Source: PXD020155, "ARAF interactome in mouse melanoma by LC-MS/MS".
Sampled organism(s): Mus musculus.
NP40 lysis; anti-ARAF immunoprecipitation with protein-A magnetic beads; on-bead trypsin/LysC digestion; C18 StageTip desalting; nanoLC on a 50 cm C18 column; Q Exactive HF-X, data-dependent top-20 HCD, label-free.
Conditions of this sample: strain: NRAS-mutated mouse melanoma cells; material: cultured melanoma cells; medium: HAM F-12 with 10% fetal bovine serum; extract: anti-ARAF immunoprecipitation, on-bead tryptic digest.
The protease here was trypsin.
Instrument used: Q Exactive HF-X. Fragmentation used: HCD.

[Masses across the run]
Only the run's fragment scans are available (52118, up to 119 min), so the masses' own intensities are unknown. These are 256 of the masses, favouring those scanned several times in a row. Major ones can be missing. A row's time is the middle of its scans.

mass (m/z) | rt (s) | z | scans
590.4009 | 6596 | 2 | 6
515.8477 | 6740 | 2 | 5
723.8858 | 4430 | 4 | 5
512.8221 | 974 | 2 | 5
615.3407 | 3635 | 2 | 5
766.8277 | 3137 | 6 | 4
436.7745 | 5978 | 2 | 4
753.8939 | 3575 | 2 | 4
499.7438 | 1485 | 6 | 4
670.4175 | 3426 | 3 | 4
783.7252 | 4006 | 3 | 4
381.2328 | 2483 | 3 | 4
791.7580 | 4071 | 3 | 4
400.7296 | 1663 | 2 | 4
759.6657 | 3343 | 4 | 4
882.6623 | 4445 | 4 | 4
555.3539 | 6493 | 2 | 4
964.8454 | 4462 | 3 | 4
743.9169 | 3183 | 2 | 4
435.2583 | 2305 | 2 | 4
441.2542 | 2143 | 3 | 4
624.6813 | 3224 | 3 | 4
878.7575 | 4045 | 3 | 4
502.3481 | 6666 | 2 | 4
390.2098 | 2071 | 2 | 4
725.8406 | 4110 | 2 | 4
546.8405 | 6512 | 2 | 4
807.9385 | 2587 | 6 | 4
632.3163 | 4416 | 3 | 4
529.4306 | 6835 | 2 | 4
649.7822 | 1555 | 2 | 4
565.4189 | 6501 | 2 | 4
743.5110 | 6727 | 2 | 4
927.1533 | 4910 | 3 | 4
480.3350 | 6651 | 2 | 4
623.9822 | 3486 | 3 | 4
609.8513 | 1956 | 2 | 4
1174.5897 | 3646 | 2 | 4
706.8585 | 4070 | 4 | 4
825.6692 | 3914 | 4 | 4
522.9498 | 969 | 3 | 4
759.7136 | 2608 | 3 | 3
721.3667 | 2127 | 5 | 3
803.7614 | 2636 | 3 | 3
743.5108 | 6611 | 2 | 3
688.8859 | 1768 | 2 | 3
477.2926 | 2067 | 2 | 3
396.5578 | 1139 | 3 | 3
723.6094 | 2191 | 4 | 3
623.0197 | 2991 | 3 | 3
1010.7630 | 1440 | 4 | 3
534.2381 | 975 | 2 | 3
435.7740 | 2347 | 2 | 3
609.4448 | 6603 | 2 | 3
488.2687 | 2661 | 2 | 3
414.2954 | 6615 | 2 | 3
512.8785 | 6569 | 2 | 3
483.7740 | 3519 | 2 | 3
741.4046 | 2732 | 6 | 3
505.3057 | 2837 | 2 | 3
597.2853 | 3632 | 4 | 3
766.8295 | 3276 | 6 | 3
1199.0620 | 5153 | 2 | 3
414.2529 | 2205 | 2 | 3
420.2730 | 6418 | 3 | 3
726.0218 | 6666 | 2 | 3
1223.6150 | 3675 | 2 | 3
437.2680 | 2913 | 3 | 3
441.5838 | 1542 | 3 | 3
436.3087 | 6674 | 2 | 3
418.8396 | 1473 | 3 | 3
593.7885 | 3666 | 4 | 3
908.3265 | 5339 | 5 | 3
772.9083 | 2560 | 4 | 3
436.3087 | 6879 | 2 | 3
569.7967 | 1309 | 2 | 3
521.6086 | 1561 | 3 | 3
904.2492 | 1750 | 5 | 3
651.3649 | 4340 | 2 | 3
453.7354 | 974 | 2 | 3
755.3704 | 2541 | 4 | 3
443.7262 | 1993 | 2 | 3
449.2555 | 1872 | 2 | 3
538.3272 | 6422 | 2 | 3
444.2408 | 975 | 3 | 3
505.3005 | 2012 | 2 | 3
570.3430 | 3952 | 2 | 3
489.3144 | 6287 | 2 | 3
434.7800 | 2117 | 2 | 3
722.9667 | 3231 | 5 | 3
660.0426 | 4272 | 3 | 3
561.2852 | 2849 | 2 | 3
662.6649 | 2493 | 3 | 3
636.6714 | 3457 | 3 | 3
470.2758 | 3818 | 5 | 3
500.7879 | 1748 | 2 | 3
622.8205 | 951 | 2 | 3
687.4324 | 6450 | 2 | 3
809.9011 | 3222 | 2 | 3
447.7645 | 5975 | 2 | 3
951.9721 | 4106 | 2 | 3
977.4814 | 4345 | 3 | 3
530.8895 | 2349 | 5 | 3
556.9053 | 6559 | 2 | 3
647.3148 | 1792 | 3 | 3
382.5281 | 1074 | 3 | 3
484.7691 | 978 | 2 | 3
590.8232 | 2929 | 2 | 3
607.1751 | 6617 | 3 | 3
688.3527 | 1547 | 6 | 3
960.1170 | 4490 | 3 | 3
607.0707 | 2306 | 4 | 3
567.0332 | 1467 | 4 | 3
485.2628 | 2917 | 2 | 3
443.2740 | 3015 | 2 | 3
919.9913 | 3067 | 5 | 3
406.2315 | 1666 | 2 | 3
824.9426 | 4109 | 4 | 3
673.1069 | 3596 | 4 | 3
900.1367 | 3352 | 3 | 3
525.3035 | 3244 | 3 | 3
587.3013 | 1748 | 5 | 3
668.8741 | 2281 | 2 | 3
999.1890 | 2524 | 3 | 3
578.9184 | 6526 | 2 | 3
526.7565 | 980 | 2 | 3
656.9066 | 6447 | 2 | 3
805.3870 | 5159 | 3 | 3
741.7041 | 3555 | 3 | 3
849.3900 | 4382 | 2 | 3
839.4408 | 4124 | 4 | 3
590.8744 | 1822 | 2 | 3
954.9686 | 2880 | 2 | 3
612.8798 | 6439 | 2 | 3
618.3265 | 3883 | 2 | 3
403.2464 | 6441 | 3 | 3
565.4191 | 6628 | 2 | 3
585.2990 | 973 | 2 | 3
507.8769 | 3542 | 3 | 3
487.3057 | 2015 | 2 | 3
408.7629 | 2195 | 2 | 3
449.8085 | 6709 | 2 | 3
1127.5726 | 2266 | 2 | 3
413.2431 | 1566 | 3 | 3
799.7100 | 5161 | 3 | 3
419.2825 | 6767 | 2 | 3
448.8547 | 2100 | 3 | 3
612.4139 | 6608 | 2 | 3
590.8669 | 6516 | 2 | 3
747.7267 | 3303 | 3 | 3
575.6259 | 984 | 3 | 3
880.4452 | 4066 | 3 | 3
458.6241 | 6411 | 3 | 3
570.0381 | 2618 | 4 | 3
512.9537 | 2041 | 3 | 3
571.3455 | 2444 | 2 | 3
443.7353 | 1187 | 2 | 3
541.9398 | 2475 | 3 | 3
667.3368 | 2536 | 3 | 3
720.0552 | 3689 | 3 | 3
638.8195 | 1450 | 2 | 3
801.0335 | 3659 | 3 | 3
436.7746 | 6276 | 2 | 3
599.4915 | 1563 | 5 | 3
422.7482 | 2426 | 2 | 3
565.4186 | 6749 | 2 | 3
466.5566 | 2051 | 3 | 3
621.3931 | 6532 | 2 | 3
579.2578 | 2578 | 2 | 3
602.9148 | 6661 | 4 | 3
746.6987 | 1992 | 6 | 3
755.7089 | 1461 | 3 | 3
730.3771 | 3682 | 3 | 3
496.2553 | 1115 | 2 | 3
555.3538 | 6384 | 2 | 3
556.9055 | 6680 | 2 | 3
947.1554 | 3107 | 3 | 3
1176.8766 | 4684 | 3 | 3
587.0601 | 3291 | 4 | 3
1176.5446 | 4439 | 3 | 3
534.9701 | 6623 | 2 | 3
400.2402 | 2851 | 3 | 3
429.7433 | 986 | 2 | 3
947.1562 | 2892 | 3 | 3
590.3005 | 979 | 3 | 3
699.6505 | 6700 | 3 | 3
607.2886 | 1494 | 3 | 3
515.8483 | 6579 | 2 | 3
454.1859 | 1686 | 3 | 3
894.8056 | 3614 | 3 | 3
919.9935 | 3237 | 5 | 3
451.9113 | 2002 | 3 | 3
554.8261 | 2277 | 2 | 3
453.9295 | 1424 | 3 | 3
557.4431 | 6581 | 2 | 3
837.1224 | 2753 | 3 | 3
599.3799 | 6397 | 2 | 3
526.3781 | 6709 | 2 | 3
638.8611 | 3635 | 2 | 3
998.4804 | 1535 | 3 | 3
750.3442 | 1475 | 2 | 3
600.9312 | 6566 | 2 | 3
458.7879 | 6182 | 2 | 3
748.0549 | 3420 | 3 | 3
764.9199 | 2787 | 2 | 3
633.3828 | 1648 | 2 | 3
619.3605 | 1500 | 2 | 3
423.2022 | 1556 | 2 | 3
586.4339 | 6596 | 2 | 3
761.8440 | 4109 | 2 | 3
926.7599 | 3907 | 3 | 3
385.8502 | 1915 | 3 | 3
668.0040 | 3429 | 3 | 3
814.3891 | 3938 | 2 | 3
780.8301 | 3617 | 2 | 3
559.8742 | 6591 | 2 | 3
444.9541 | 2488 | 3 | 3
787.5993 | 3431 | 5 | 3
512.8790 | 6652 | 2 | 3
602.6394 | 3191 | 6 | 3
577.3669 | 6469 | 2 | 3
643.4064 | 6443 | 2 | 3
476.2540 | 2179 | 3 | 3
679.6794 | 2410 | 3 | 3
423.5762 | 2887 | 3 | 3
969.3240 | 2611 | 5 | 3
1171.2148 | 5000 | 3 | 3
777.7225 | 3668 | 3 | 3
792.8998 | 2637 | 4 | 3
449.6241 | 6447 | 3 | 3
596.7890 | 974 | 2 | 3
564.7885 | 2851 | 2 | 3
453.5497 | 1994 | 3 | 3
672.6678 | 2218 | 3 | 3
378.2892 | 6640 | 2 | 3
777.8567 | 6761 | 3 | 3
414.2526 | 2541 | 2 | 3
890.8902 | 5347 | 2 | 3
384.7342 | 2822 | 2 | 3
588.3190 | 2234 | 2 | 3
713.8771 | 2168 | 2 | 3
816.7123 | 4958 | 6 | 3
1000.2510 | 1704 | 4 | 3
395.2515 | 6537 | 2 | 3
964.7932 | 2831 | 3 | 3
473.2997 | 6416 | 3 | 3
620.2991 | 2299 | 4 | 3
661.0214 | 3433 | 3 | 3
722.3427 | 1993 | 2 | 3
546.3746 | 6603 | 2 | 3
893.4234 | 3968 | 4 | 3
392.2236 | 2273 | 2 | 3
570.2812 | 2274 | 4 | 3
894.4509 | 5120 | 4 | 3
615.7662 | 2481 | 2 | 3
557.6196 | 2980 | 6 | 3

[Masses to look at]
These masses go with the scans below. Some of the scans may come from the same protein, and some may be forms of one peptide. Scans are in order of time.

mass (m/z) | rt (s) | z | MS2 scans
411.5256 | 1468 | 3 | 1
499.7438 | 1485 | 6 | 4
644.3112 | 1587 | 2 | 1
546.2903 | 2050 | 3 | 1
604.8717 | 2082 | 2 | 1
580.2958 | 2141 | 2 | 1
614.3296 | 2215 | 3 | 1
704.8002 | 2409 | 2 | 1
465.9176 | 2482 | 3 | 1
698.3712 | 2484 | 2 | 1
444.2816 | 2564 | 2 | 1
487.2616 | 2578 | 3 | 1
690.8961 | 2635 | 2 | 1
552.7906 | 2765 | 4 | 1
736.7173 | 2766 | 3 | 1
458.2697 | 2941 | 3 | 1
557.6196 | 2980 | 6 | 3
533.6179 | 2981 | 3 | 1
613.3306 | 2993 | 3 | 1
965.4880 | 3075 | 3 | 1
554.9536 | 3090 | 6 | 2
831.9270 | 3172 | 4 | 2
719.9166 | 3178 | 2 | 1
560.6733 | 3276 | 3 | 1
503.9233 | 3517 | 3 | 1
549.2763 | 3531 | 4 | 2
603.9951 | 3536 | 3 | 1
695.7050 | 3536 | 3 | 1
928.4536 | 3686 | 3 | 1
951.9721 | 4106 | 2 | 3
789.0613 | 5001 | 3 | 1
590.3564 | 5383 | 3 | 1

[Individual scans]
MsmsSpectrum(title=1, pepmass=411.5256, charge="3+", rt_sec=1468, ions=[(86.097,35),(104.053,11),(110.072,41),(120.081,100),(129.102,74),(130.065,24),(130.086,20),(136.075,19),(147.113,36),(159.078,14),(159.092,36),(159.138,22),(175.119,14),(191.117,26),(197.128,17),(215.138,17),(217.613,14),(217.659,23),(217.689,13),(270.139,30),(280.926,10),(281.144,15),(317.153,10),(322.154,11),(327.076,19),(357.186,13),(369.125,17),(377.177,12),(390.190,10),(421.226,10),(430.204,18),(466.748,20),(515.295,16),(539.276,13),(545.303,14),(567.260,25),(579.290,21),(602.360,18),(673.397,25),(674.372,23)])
Best candidate: RGESHWWM[Oxidation]K 0.99
Source protein: E3 ubiquitin-protein ligase MYCBP2 (Mycbp2, Q7TPH6)
Ions assigned: 129.102 is y1-H2O, 110.072 is immonium H, 147.113 is y1, 159.092 is immonium W, 567.260 is b5, 130.086 is y1-NH3, 430.204 is b4, 377.177 is b6++, 104.053 is immonium M, 390.190 is prec-CH4SO+++

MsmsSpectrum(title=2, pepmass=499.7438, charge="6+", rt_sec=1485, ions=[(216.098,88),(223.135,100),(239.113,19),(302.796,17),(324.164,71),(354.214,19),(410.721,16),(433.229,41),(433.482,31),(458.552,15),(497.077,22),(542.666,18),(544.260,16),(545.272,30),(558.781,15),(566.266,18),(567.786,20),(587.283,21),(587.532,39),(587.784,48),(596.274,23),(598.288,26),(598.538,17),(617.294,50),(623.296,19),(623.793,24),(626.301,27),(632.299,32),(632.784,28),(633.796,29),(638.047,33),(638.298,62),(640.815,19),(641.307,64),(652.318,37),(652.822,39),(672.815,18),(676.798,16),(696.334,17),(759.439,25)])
Best candidate: no reliable match

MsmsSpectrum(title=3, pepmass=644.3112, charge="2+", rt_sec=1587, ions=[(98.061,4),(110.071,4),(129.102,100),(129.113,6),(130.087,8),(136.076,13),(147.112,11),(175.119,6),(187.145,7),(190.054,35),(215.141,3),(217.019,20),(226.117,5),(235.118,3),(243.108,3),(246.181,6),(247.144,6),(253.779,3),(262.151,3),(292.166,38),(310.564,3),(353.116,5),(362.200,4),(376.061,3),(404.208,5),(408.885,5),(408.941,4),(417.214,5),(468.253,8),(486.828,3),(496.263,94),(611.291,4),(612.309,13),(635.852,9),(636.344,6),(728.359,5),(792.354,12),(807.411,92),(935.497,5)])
Best candidate: [Acetyl]-M[Oxidation]YKPVDPHSR 0.99
Source protein: Double-stranded RNA-binding protein Staufen homolog 1 (Stau1, Q9Z108)
Ions assigned: 496.263 is y4, 807.411 is y7, 292.166 is int YK, 190.054 is b1, 612.309 is prec-CH4SO++, 136.076 is immonium Y, 792.354 is b6, 468.253 is y8++, 175.119 is y1, 129.113 is immonium R, 728.359 is b6-CH4SO, 935.497 is y8, 404.208 is y7++, 353.116 is b2, 417.214 is b3-CH4SO, 110.071 is immonium H, 611.291 is y5, 235.118 is int PH, 262.151 is y2

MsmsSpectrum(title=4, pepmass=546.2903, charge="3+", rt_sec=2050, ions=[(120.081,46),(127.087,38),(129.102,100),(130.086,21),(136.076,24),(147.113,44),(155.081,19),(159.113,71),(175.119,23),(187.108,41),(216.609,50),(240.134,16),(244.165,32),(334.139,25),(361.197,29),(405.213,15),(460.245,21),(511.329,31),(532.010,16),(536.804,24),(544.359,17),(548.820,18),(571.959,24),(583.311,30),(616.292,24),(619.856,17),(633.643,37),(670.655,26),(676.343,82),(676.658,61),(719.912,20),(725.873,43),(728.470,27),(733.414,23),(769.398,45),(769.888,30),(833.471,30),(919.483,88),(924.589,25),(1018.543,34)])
Best candidate: VSVGEFVGEGEGKSKK 0.99
Source protein: Double-stranded RNA-binding protein Staufen homolog 1 (Stau1, Q9Z108)
Ions assigned: 129.102 is y1-H2O, 919.483 is y9, 676.343 is y13++, 159.113 is a2, 120.081 is immonium F, 769.398 is y15++, 147.113 is y1, 725.873 is y14++, 187.108 is b2, 1018.543 is y10, 583.311 is y11++, 334.139 is int GEF, 733.414 is y7, 130.086 is y1-NH3, 460.245 is y9++

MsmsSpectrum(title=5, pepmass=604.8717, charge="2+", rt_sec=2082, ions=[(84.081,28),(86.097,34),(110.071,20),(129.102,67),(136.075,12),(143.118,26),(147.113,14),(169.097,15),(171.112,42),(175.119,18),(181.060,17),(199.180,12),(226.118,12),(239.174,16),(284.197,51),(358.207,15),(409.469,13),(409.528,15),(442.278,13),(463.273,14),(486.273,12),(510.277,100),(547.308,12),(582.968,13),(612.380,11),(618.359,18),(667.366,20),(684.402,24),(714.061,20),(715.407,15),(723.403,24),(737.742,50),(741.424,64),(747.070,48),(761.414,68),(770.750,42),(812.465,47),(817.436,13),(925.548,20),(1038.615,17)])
Best candidate: LGINLLGGPLGGK 0.25
Source protein: Serine/threonine-protein kinase Nek9 (Nek9, Q8K1R7), if the peptide is right
Ions assigned: 129.102 is y1-H2O, 284.197 is b3, 171.112 is b2, 86.097 is immonium L/I, 84.081 is immonium K-NH3, 143.118 is a2, 925.548 is y10, 1038.615 is y11, 147.113 is y1, 463.273 is y10++

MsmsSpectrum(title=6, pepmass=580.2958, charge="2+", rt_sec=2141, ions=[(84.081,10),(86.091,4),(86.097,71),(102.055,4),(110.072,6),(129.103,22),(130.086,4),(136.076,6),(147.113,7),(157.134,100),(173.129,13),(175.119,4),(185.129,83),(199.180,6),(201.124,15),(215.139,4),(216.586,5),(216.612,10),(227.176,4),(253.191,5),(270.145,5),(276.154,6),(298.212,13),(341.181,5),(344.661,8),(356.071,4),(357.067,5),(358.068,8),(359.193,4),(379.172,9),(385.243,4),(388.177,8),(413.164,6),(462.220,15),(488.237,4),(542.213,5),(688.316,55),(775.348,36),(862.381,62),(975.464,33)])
Best candidate: ALLSSPEGEEK 0.99
Source protein: E3 ubiquitin-protein ligase MYCBP2 (Mycbp2, Q7TPH6)
Ions assigned: 157.134 is a2, 185.129 is b2, 86.097 is immonium L/I, 862.381 is y8, 688.316 is y6, 775.348 is y7, 975.464 is y9, 129.103 is y1-H2O, 201.124 is int LS, 462.220 is y4, 173.129 is int LS-CO, 298.212 is b3, 84.081 is immonium K-NH3, 379.172 is y7-H2O++, 388.177 is y7++, 344.661 is y6++, 147.113 is y1, 199.180 is int LL-CO, 276.154 is y2, 413.164 is int PEGE, 542.213 is int PEGEE, 102.055 is immonium E, 227.176 is int LL, 130.086 is y1-NH3, 488.237 is y9++, 385.243 is b4

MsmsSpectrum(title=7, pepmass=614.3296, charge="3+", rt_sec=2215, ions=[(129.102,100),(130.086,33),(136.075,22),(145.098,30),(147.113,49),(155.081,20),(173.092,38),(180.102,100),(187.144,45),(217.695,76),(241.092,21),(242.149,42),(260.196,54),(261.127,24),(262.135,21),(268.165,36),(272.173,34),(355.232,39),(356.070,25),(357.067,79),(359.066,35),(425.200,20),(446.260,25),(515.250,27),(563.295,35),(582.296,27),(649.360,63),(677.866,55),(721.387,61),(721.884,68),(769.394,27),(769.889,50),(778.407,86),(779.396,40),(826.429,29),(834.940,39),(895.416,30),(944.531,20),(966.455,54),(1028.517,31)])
Best candidate: ATLNSGPGAQQKEIGELK 0.99
Source protein: CAP-Gly domain-containing linker protein 2 (Clip2, Q9Z0H8)
Ions assigned: 129.102 is y1-H2O, 778.407 is y15++, 721.884 is y14++ 13C, 649.360 is y12++, 721.387 is y14++, 677.866 is y13++, 260.196 is y2, 769.889 is y15-NH3++, 147.113 is y1, 834.940 is y16++, 173.092 is b2, 268.165 is b3-H2O, 130.086 is y1-NH3, 145.098 is a2, 826.429 is y16-NH3++, 769.394 is b9, 446.260 is y4, 944.531 is y8, 155.081 is b2-H2O

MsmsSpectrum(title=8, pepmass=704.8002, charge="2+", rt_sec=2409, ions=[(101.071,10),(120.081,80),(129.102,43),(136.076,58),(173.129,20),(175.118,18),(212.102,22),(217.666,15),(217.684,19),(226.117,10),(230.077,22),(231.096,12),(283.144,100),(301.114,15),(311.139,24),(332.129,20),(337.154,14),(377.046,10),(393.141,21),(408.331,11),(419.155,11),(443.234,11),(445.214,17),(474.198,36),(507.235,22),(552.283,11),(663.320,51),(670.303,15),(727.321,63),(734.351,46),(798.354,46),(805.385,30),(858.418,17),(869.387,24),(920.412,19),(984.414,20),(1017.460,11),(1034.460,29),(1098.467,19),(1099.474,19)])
Best candidate: FYNDAAGYAM[Oxidation]NR 0.99
Source protein: E3 ubiquitin-protein ligase MYCBP2 (Mycbp2, Q7TPH6)
Ions assigned: 283.144 is a2, 120.081 is immonium F, 727.321 is y6, 136.076 is immonium Y, 663.320 is y6-CH4SO, 798.354 is y7, 1034.460 is y10-CH4SO, 311.139 is b2, 869.387 is y8, 507.235 is y4, 230.077 is int ND, 393.141 is int YND, 984.414 is y9, 1099.474 is y10 13C, 1098.467 is y10, 175.118 is y1, 670.303 is y5, 301.114 is int NDA, 443.234 is y4-CH4SO

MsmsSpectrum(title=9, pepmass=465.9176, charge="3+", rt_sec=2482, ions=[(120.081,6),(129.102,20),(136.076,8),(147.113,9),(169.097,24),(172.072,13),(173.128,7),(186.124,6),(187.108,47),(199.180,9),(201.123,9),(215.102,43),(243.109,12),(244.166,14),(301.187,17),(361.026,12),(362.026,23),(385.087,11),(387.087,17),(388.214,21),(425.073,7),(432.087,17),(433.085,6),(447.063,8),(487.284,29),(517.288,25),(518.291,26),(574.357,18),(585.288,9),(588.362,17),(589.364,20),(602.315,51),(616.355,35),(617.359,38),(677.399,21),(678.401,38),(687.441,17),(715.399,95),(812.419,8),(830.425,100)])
Best candidate: ILSDDTALKEYK 0.60
Source protein: UV excision repair protein RAD23 homolog B (Rad23b, P54728), if the peptide is right
Ions assigned: 129.102 is y1-H2O, 585.288 is y10++, 147.113 is y1, 199.180 is a2, 136.076 is immonium Y

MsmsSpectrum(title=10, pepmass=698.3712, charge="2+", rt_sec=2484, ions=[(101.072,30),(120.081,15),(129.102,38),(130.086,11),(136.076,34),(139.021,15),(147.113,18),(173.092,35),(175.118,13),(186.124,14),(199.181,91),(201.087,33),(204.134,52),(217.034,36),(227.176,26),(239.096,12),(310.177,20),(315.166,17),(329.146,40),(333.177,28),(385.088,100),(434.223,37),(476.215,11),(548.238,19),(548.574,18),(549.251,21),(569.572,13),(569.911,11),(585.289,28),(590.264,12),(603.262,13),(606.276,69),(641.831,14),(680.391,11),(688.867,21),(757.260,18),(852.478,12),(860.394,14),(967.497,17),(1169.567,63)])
Best candidate: ILSDDTALKEYK 0.99
Source protein: UV excision repair protein RAD23 homolog B (Rad23b, P54728)
Ions assigned: 199.181 is a2, 1169.567 is y10, 129.102 is y1-H2O, 136.076 is immonium Y, 585.289 is y10++, 227.176 is b2, 310.177 is y2, 147.113 is y1, 967.497 is y8, 641.831 is y11++, 852.478 is y7, 680.391 is y5, 130.086 is y1-NH3

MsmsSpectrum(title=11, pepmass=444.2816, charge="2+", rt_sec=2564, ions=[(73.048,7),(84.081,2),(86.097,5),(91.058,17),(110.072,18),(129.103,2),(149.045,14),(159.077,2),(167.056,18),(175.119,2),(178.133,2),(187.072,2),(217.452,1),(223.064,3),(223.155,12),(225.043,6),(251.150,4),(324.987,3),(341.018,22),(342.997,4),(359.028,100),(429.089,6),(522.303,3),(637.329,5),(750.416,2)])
Best candidate: DALSIKLK 0.60
Source protein: Structural maintenance of chromosomes protein 4 (Smc4, Q8CG47), if the peptide is right
Ions assigned: 86.097 is immonium L/I, 129.103 is y1-H2O, 159.077 is a2, 187.072 is b2, 84.081 is immonium K-NH3

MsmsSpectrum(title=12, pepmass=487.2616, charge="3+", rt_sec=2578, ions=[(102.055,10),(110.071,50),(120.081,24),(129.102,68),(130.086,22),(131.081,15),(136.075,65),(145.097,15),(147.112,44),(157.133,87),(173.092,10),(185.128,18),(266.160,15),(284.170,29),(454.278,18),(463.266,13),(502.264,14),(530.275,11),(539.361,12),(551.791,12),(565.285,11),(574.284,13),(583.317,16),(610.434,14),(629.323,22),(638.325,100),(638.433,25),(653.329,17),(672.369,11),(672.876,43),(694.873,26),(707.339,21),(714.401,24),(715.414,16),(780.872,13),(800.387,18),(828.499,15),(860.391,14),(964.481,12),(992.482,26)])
Best candidate: ALMRLEYEGLHK 0.99
Source protein: E3 ubiquitin-protein ligase MYCBP2 (Mycbp2, Q7TPH6)
Ions assigned: 638.325 is y10++, 157.133 is a2, 129.102 is y1-H2O, 136.075 is immonium Y, 110.071 is immonium H, 147.112 is y1, 284.170 is y2, 694.873 is y11++, 714.401 is b6, 130.086 is y1-NH3, 629.323 is y10-H2O++, 185.128 is b2, 454.278 is y4, 583.317 is y5, 266.160 is y2-H2O, 530.275 is int MRLE, 102.055 is immonium E

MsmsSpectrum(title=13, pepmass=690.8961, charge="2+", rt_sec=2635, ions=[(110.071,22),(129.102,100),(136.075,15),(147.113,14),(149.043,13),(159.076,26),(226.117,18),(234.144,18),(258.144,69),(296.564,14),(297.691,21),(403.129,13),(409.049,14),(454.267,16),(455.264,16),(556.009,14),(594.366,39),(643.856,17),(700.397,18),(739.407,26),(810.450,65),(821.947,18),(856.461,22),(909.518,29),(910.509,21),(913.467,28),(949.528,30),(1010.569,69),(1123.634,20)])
Best candidate: TGVLTVASYRVSK 0.99
Source protein: Prolyl 4-hydroxylase subunit alpha-2 (P4ha2, Q60716)
Ions assigned: 129.102 is y1-H2O, 258.144 is b3, 1010.569 is y9, 810.450 is y7, 909.518 is y8, 739.407 is y6, 159.076 is b2, 1123.634 is y10, 234.144 is y2, 454.267 is b5-H2O, 455.264 is y8++, 136.075 is immonium Y, 147.113 is y1

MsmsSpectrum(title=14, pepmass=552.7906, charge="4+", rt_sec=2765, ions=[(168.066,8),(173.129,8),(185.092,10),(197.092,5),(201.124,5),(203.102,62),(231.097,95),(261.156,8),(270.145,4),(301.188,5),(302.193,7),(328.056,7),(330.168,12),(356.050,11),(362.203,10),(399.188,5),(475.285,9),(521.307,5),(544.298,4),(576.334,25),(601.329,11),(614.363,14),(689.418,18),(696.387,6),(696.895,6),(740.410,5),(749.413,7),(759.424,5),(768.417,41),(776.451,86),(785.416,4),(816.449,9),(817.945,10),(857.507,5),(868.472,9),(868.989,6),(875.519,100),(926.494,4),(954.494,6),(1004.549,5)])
Best candidate: VNSGDTVGSSLLRHPSPELSR 0.90
Source protein: E3 ubiquitin-protein ligase MYCBP2 (Mycbp2, Q7TPH6)
Ions assigned: 768.417 is y14++, 601.329 is y5, 817.945 is y15++, 868.472 is y16++, 696.895 is y12++ 13C, 954.494 is y18++, 696.387 is y12++, 197.092 is b2-NH3, 785.416 is y7
Probably mixed in: TEVSLTLTNK (2+, m/z 553.31): 231.097 is b2, 261.156 is y2, 362.203 is y3, 475.285 is y4, 576.334 is y5, 689.418 is y6, 776.451 is y7, 875.519 is y8

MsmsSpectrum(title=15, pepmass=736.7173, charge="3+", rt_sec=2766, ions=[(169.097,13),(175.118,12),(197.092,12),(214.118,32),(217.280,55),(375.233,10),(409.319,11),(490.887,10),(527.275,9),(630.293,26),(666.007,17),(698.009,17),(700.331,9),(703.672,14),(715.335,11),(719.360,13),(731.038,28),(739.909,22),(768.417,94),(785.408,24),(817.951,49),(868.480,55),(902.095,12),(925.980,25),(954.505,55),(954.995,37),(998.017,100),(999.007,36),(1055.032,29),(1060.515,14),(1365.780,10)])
The same neutral mass as scan 14, at another charge and at about the same time. Recurring here: that scan's y7, y14++, y15++, y16++ and y18++.
Best candidate: VNSGDTVGSSLLRHPSPELSR 0.99
Source protein: E3 ubiquitin-protein ligase MYCBP2 (Mycbp2, Q7TPH6)
Ions assigned: 998.017 is y19++, 768.417 is y14++, 954.505 is y18++, 868.480 is y16++, 817.951 is y15++, 214.118 is b2, 1055.032 is y20++, 731.038 is prec-NH3+++, 925.980 is y17++, 785.408 is y7, 739.909 is y13++, 175.118 is y1, 197.092 is b2-NH3, 375.233 is y3

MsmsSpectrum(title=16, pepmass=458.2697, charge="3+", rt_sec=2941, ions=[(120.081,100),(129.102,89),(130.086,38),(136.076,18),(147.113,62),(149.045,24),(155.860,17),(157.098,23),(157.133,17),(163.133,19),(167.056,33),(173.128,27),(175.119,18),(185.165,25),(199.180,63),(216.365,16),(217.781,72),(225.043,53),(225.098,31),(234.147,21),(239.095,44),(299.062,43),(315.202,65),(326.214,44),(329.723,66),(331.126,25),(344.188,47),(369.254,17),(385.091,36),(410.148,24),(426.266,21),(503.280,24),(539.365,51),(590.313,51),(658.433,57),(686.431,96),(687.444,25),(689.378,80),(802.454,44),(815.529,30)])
Best candidate: VIRIGFPSTSPAK 0.99
Source protein: CAP-Gly domain-containing linker protein 2 (Clip2, Q9Z0H8)
Ions assigned: 120.081 is immonium F, 686.431 is b6, 129.102 is y1-H2O, 315.202 is y3, 147.113 is y1, 590.313 is y6, 539.365 is b5, 344.188 is y7++, 130.086 is y1-NH3, 185.165 is a2, 503.280 is y5, 369.254 is b3

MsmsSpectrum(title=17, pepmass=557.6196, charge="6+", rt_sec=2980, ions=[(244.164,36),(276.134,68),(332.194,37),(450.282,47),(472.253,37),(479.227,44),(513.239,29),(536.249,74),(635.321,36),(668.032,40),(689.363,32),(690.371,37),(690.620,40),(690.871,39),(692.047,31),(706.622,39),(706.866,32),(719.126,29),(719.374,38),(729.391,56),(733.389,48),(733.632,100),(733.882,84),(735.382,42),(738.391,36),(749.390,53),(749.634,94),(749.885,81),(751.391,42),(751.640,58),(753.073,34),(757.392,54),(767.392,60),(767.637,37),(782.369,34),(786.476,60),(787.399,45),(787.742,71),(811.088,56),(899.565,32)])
Best candidate: AGFAGDDAPRAVFPSIVGRPRHQGVM[Oxidation]VGM[Oxidation]GQK 0.90
Source protein: Actin, cytoplasmic 2 (Actg1, P63260) (or a close relative)
Ions assigned: 536.249 is y5, 276.134 is b3, 479.227 is y4, 332.194 is y3, 472.253 is y5-CH4SO, 738.391 is y20+++, 635.321 is y6, 782.369 is y7, 689.363 is y19+++

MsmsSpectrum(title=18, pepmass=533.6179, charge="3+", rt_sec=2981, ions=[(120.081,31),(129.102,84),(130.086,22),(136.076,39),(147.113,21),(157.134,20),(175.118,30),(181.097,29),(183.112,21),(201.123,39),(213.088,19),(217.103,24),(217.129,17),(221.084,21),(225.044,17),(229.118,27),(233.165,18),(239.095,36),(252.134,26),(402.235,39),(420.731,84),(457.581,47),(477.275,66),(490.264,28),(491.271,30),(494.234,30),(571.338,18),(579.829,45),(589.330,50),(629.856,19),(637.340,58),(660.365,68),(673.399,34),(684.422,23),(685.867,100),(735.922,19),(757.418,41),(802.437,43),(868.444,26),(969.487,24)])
Best candidate: LDPDTISRGELPGTK 0.90
Source protein: Prolyl 4-hydroxylase subunit alpha-2 (P4ha2, Q60716)
Ions assigned: 685.867 is y13++, 420.731 is y8-NH3++, 129.102 is y1-H2O, 637.340 is y12++, 457.581 is y13+++, 579.829 is y11++, 402.235 is y4, 201.123 is a2, 229.118 is b2, 130.086 is y1-NH3, 147.113 is y1

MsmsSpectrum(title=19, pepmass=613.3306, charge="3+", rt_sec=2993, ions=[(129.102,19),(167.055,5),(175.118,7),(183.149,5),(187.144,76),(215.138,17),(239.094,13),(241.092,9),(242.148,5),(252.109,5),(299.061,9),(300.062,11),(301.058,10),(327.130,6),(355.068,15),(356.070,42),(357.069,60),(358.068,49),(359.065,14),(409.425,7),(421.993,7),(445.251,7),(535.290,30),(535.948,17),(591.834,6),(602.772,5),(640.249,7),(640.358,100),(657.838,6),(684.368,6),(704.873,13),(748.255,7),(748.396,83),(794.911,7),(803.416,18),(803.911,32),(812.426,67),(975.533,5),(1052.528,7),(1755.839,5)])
Best candidate: TLQSEPLPERLEVNGR 0.99
Source protein: Double-stranded RNA-binding protein Staufen homolog 1 (Stau1, Q9Z108)
Ions assigned: 640.358 is y11++, 748.396 is y13++, 187.144 is a2, 812.426 is y14++, 803.911 is b14++, 535.290 is y9++, 803.416 is y14-H2O++, 215.138 is b2, 704.873 is y12++, 1052.528 is y9-NH3, 794.911 is b14-H2O++, 445.251 is y4, 175.118 is y1, 591.834 is y10++, 242.148 is int LQ

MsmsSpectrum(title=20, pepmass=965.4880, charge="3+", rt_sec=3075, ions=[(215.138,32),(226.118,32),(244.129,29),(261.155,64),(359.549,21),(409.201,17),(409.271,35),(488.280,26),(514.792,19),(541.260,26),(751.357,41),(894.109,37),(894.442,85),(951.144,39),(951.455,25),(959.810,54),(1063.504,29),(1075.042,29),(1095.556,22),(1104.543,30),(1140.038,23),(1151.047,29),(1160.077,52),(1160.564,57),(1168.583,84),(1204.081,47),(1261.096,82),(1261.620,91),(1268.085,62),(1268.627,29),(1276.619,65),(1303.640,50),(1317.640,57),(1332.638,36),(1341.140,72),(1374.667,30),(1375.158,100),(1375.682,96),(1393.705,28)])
Compared with scan 19, this peptide measures about 1056.47 Da heavier. Recurring here: that scan's b2. Shifted by that mass, divided by the ion's charge: that scan's y9++ to 1063.504 (y18++ here), y11++ to 1168.583 (y20++ here), y13++ to 1276.619 (y22++ here).
Best candidate: TLQSEPLPERLEVNGREAEEENLNK 0.90
Source protein: Double-stranded RNA-binding protein Staufen homolog 1 (Stau1, Q9Z108)
Ions assigned: 894.442 is y23+++ 13C, 1168.583 is y20++, 1261.096 is b22++, 1276.619 is y22++, 261.155 is y2, 1268.085 is y22-NH3++, 1317.640 is b23++, 959.810 is prec-NH3+++, 1160.077 is y20-NH3++, 1204.081 is b21++, 751.357 is y13++, 894.109 is y23+++, 215.138 is b2, 1374.667 is b24++, 1075.042 is b19++, 1063.504 is y18++, 244.129 is y2-NH3, 1393.705 is b12, 541.260 is b5-H2O, 488.280 is y4

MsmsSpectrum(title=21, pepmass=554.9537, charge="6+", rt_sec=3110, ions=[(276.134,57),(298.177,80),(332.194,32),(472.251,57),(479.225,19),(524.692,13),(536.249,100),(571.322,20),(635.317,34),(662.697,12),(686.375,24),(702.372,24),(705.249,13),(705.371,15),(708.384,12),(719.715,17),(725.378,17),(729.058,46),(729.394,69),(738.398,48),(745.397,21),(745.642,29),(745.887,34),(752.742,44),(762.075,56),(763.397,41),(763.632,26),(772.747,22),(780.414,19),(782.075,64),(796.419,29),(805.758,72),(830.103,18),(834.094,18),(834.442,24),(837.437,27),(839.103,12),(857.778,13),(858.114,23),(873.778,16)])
Compared with scan 17, this peptide measures about 16.00 Da lighter. Recurring here: that scan's b3, y3, y4, y5 and y6.
Best candidate: AGFAGDDAPRAVFPSIVGRPRHQGVMVGM[Oxidation]GQK 0.60
Source protein: Actin, cytoplasmic 2 (Actg1, P63260) (or a close relative), if the peptide is right
Ions assigned: 536.249 is y5, 276.134 is b3, 472.251 is y5-CH4SO, 635.317 is y6, 332.194 is y3, 571.322 is y6-CH4SO, 479.225 is y4

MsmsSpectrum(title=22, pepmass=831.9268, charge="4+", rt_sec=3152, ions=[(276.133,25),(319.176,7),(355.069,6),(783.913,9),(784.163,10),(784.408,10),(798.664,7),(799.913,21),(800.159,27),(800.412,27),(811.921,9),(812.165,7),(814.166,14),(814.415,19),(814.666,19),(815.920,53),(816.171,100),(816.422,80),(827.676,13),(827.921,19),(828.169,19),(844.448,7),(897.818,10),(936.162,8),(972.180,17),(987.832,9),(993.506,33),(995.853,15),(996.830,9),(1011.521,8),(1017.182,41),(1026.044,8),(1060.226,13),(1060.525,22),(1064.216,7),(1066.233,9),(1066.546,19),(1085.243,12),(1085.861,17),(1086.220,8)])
Best candidate: AGFAGDDAPRAVFPSIVGRPRHQGVM[Oxidation]VGMGQK 0.35; or AGFAGDDAPRAVFPSIVGRPRHQGVMVGM[Oxidation]GQK 0.20
The doubt is over which residue is modified.
Source protein: Actin, cytoplasmic 2 (Actg1, P63260) (or a close relative), if the peptide is right
Ions assigned, taking the likeliest candidate: 816.171 is prec-CH4SO++++ 13C, 816.422 is prec-CH4SO++++ 13C2, 815.920 is prec-CH4SO++++, 1017.182 is y29+++, 993.506 is y28+++, 800.412 is y30++++ 13C2, 800.159 is y30++++ 13C, 276.133 is b3, 799.913 is y30++++, 814.666 is y31++++ 13C2, 827.921 is b17-NH3++, 814.415 is y31++++ 13C, 814.166 is y31++++, 827.676 is prec-NH3++++, 897.818 is y25+++, 936.162 is y26+++

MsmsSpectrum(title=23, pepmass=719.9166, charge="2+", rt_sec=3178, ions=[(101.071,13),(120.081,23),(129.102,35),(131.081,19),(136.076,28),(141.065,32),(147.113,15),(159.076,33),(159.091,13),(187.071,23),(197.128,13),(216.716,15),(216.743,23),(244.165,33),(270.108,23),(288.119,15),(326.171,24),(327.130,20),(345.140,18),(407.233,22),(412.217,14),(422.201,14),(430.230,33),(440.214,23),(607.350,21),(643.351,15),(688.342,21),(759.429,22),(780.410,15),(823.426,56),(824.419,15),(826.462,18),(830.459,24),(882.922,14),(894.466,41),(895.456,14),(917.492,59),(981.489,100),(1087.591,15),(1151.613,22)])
Best candidate: ADQKAVDLQILPK 0.90
Source protein: Large ribosomal subunit protein eL6 (Rpl6, P47911)
Ions assigned: 823.426 is b8-H2O, 129.102 is y1-H2O, 244.165 is y2, 159.076 is a2, 187.071 is b2, 147.113 is y1, 824.419 is b8-NH3, 412.217 is b8-H2O++, 101.071 is immonium Q
Probably mixed in: GTEGLSASESLM[Oxidation]LK (2+, m/z 719.86): 288.119 is b3, 345.140 is b4, 407.233 is y3, 607.350 is y5, 894.466 is y8, 981.489 is y9

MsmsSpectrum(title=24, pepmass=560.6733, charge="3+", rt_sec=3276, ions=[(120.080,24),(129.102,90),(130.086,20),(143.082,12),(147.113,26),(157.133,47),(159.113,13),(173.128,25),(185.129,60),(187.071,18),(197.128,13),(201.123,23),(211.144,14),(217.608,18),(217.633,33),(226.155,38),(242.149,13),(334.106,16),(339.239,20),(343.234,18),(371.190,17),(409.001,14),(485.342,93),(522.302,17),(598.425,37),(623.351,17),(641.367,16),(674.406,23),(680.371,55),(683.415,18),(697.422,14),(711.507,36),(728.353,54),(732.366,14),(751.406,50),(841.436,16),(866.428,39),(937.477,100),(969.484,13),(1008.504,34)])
Compared with scan 23, the neutral mass is about 241.18 Da heavier. Recurring here: that scan's b2 and y1. Moved by the same mass: that scan's y2 to 485.342 (y4 here).
Best candidate: ADQKAVDLQILPKIK 0.99
Source protein: Large ribosomal subunit protein eL6 (Rpl6, P47911)
Ions assigned: 485.342 is y4, 129.102 is y1-H2O, 728.353 is b7, 598.425 is y5, 711.507 is y6, 147.113 is y1, 339.239 is int LPK, 130.086 is y1-NH3, 187.071 is b2, 841.436 is b8, 969.484 is b9

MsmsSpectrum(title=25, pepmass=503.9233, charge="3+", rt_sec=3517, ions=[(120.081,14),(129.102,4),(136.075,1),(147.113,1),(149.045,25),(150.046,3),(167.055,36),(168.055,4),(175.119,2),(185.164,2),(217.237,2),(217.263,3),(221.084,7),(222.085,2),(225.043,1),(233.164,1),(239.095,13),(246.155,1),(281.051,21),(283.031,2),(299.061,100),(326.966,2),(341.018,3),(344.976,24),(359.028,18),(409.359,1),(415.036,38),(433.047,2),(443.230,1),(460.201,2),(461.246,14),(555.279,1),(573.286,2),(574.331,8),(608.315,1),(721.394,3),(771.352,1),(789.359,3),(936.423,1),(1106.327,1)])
Best candidate: KEDSISEFLSQAR 0.90
Source protein: G patch domain-containing protein 1 (Gpatch1, Q9DBM1)
Ions assigned: 120.081 is immonium F, 461.246 is y4, 574.331 is y5, 721.394 is y6, 789.359 is b7, 573.286 is b5, 175.119 is y1, 460.201 is b4, 936.423 is b8, 246.155 is y2, 443.230 is y4-H2O, 771.352 is b7-H2O, 555.279 is b5-H2O

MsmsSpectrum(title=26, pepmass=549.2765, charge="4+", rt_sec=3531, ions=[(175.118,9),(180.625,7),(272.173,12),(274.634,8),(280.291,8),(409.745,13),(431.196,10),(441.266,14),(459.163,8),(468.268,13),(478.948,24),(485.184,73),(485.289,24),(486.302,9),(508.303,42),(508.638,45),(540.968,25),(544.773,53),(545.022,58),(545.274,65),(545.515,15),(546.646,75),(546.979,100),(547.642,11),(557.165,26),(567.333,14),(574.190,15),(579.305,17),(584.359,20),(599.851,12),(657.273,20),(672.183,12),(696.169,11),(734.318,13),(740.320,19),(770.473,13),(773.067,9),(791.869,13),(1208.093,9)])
Best candidate: AGFAGDDAPRAVFPSIVGRPR with a calcium ion in place of two protons (+37.947 Da); the site is not settled 0.40
Source protein: Actin, cytoplasmic 2 (Actg1, P63260) (or a close relative), if the peptide is right
Ions assigned: 546.979 is y15+++ 13C, 546.646 is y15+++, 545.274 is prec-NH3++++ 13C, 545.022 is prec-NH3++++, 544.773 is prec-H2O++++, 508.638 is y14+++ 13C, 508.303 is y14+++, 557.165 is b6, 485.289 is y4, 657.273 is b13++, 584.359 is y5, 740.320 is b15-H2O++, 441.266 is y8++, 567.333 is y5-NH3, 468.268 is y4-NH3, 272.173 is y2, 672.183 is b7, 599.851 is y11++, 175.118 is y1

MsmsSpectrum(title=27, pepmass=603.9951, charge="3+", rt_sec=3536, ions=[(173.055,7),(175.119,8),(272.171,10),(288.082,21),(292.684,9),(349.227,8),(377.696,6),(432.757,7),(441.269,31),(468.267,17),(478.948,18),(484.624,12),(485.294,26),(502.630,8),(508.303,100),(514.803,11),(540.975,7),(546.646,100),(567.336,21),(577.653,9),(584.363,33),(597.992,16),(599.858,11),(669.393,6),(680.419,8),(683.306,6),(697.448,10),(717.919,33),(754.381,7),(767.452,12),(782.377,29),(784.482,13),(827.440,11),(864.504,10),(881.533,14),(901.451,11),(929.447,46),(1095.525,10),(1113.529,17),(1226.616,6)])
Best candidate: GDDAPRAVFPSIVGRPR 0.99
Source protein: Actin, cytoplasmic 2 (Actg1, P63260) (or a close relative)
Ions assigned: 508.303 is y14+++, 546.646 is y15+++, 929.447 is b9, 584.363 is y5, 717.919 is y13-NH3++, 441.269 is y8++, 782.377 is b8, 485.294 is y4, 567.336 is y5-NH3, 288.082 is b3, 468.267 is y4-NH3, 1113.529 is b11, 597.992 is prec-H2O+++, 881.533 is y8, 784.482 is y7, 767.452 is y7-NH3, 599.858 is y11++, 514.803 is y9++, 901.451 is a9, 1095.525 is b11-H2O, 864.504 is y8-NH3, 697.448 is y6, 272.171 is y2, 292.684 is y5++, 680.419 is y6-NH3, 175.119 is y1, 349.227 is y6++, 173.055 is b2, 432.757 is y8-NH3++, 754.381 is a8, 669.393 is y12-NH3++, 683.306 is b7, 1226.616 is b12

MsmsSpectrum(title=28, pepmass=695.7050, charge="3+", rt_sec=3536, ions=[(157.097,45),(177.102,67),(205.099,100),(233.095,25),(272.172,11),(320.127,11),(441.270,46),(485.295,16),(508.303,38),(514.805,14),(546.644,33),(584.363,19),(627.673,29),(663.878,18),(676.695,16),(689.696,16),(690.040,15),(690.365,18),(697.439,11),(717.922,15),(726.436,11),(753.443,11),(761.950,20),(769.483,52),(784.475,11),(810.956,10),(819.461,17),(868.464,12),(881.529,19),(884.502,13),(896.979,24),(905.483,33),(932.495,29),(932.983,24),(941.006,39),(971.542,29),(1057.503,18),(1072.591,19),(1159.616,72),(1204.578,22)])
Relative to scan 27, the neutral mass is about 275.13 Da heavier. Recurring here: that scan's y2, y4, y5, y6, y7, y8, y8++ and y9++. Shifted by that mass: that scan's b8 to 1057.503 (b11 here), b9 to 1204.578 (b12 here).
Best candidate: GFAGDDAPRAVFPSIVGRPR 0.99
Source protein: Actin, cytoplasmic 2 (Actg1, P63260) (or a close relative)
Ions assigned: 205.099 is b2, 177.102 is a2, 441.270 is y8++, 157.097 is int VG, 941.006 is y18++, 905.483 is y17++, 627.673 is y18+++, 932.495 is y18-NH3++, 896.979 is y17-NH3++, 1204.578 is b12, 761.950 is y14++, 881.529 is y8, 584.363 is y5, 1057.503 is b11, 819.461 is y15++, 676.695 is y19+++, 485.295 is y4, 689.696 is prec-H2O+++, 690.040 is prec-NH3+++, 717.922 is y13-NH3++, 514.805 is y9++, 868.464 is y16-NH3++, 784.475 is y7, 272.172 is y2, 753.443 is y14-NH3++, 697.439 is y6, 726.436 is y13++, 810.956 is y15-NH3++

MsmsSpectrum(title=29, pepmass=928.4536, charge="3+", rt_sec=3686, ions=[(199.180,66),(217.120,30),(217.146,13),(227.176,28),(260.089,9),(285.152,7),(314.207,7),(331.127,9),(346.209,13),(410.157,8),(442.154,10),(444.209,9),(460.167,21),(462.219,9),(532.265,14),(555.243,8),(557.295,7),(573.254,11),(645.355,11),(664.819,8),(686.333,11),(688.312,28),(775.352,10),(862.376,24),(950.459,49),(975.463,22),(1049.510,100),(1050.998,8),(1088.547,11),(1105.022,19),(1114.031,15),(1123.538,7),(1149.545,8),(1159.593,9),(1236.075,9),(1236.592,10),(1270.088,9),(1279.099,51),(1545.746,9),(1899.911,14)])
Compared with scan 6, this peptide measures about 1623.76 Da heavier. The peaks in common include that scan's y4, y6, y7, y8 and y9. Shifted by that mass: that scan's y2 to 1899.911 (y17 here).
Best candidate: LISGDAEPTPEQEEKALLSSPEGEEK 0.99
Source protein: E3 ubiquitin-protein ligase MYCBP2 (Mycbp2, Q7TPH6)
Ions assigned: 1049.510 is y19++, 199.180 is a2, 1279.099 is y24++, 950.459 is y17++, 688.312 is y6, 227.176 is b2, 862.376 is y8, 975.463 is y9, 1105.022 is y20-H2O++, 1114.031 is y20++, 1899.911 is y17, 686.333 is b7, 573.254 is y5-H2O, 1088.547 is y10, 775.352 is y7, 462.219 is y4, 260.089 is int SGD, 444.209 is y4-H2O, 1159.593 is y11, 1270.088 is y24-H2O++, 1545.746 is y14, 1149.545 is y21++, 314.207 is b3, 557.295 is b6

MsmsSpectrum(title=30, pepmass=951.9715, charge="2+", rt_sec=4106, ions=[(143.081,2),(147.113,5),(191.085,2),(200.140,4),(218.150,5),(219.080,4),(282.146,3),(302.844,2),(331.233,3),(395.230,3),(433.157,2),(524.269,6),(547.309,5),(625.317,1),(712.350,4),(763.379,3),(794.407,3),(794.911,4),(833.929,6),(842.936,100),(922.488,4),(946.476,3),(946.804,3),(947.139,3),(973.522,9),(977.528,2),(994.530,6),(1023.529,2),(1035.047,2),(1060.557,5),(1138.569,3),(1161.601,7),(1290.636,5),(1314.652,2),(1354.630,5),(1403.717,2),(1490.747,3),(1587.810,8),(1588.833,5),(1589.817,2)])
Best candidate: SMPPSLETSPITDTDLAK 0.99
Source protein: E3 ubiquitin-protein ligase MYCBP2 (Mycbp2, Q7TPH6)
Ions assigned: 842.936 is y16++, 973.522 is y9, 1587.810 is y15, 1161.601 is y11, 524.269 is int PPSLE, 833.929 is y16-H2O++, 1060.557 is y10, 218.150 is y2, 547.309 is y5, 1290.636 is y12, 147.113 is y1, 200.140 is y2-H2O, 219.080 is b2, 794.911 is y15++ 13C, 282.146 is int PPS, 763.379 is y7, 395.230 is int PPSL, 794.407 is y15++, 1490.747 is y14, 331.233 is y3, 191.085 is a2, 433.157 is int TDTD, 1403.717 is y13, 625.317 is int PPSLET

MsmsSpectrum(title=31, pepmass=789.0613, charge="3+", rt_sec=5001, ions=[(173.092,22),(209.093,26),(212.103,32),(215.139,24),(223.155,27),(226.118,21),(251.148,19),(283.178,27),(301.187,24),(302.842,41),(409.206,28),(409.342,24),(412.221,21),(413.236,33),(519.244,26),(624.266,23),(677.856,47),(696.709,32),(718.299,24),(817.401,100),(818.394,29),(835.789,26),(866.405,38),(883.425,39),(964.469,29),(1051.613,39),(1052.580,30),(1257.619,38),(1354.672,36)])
Best candidate: no confident match

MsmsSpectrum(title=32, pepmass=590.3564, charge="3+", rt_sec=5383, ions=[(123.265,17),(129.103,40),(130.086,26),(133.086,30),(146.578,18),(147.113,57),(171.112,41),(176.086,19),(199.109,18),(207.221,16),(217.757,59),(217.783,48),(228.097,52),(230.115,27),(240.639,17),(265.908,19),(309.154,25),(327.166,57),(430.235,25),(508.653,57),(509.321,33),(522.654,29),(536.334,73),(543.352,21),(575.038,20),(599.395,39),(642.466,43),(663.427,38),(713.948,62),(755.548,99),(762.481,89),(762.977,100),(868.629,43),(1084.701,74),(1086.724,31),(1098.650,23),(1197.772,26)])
Best candidate: GSTPTQISEIIIRLIK 0.99
Source protein: E3 ubiquitin-protein ligase MYCBP2 (Mycbp2, Q7TPH6)
Ions assigned: 762.977 is y13++ 13C, 755.548 is y6, 762.481 is y13++, 1084.701 is y9, 713.948 is y12++, 147.113 is y1, 327.166 is int PTQ, 508.653 is y13+++, 228.097 is b3-H2O, 868.629 is y7, 642.466 is y5, 171.112 is int TP-CO, 129.103 is y1-H2O, 599.395 is y10++, 663.427 is y11++, 130.086 is y1-NH3, 1197.772 is y10, 309.154 is int PTQ-H2O, 199.109 is int TP

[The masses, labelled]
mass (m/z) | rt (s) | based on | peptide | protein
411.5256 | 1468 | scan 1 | RGESHWWM[Oxidation]K | Mycbp2
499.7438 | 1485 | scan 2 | unknown | -
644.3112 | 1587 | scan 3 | [Acetyl]-M[Oxidation]YKPVDPHSR | Stau1
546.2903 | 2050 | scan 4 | VSVGEFVGEGEGKSKK | Stau1
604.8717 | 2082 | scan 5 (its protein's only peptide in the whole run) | LGINLLGGPLGGK (only a guess) | Nek9, if the peptide is right (rests on one peptide)
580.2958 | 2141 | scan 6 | ALLSSPEGEEK | Mycbp2
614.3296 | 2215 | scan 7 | ATLNSGPGAQQKEIGELK | Clip2
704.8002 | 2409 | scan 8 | FYNDAAGYAM[Oxidation]NR | Mycbp2
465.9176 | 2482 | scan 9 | ILSDDTALKEYK (uncertain) | Rad23b, if the peptide is right
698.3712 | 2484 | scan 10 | ILSDDTALKEYK | Rad23b
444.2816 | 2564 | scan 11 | DALSIKLK (uncertain) | Smc4, if the peptide is right
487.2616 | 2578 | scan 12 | ALMRLEYEGLHK | Mycbp2
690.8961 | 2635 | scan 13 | TGVLTVASYRVSK | P4ha2
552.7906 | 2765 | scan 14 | VNSGDTVGSSLLRHPSPELSR | Mycbp2
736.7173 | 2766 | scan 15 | VNSGDTVGSSLLRHPSPELSR | Mycbp2
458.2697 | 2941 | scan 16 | VIRIGFPSTSPAK | Clip2
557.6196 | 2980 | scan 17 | AGFAGDDAPRAVFPSIVGRPRHQGVM[Oxidation]VGM[Oxidation]GQK | Actg1 (or a close relative)
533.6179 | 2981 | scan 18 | LDPDTISRGELPGTK | P4ha2
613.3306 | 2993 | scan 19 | TLQSEPLPERLEVNGR | Stau1
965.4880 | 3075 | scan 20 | TLQSEPLPERLEVNGREAEEENLNK | Stau1
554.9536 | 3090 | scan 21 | AGFAGDDAPRAVFPSIVGRPRHQGVMVGM[Oxidation]GQK (uncertain) | Actg1 (or a close relative), if the peptide is right
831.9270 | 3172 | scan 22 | AGFAGDDAPRAVFPSIVGRPRHQGVM[Oxidation]VGMGQK (only a guess) | Actg1 (or a close relative), if the peptide is right
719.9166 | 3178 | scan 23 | ADQKAVDLQILPK | Rpl6
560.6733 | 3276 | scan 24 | ADQKAVDLQILPKIK | Rpl6
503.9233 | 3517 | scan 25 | KEDSISEFLSQAR | Gpatch1
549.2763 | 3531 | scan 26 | AGFAGDDAPRAVFPSIVGRPR plus a calcium ion in place of two protons (+37.947 Da), site not determined (only a guess) | Actg1 (or a close relative), if the peptide is right
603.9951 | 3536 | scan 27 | GDDAPRAVFPSIVGRPR | Actg1 (or a close relative)
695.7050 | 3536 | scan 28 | GFAGDDAPRAVFPSIVGRPR | Actg1 (or a close relative)
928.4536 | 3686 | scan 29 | LISGDAEPTPEQEEKALLSSPEGEEK | Mycbp2
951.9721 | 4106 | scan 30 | SMPPSLETSPITDTDLAK | Mycbp2
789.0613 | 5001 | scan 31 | unknown | -
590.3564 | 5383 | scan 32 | GSTPTQISEIIIRLIK | Mycbp2

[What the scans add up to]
- Scans 1, 6, 8, 12, 14, 15, 29, 30 and 32: 8 peptides of E3 ubiquitin-protein ligase MYCBP2 (Mycbp2, Q7TPH6). These scans cover residues 3524-3541, 3575-3595, 3984-4009, 4227-4251, 4576-4587 and 4598-4609 of its 4749 residues.
- Scans 3, 4, 19 and 20: 4 peptides of Double-stranded RNA-binding protein Staufen homolog 1 (Stau1, Q9Z108). These scans cover residues 1-10, 71-95 and 132-147 of its 487 residues.
- Scans 7 and 16: 2 peptides of CAP-Gly domain-containing linker protein 2 (Clip2, Q9Z0H8). These scans cover residues 286-298 and 634-651 of its 1047 residues.
- Scans 13 and 18: 2 peptides of Prolyl 4-hydroxylase subunit alpha-2 (P4ha2, Q60716). These scans cover residues 147-161 and 373-385 of its 537 residues.
- Scans 17, 27 and 28: 3 peptides of Actin, cytoplasmic 2 (Actg1, P63260). These scans cover residues 19-50 of its 375 residues. Each could also come from a close relative. Scans 21, 22 and 26 may belong here too.
- Scans 23 and 24: 2 peptides of Large ribosomal subunit protein eL6 (Rpl6, P47911). These scans cover residues 256-270 of its 296 residues.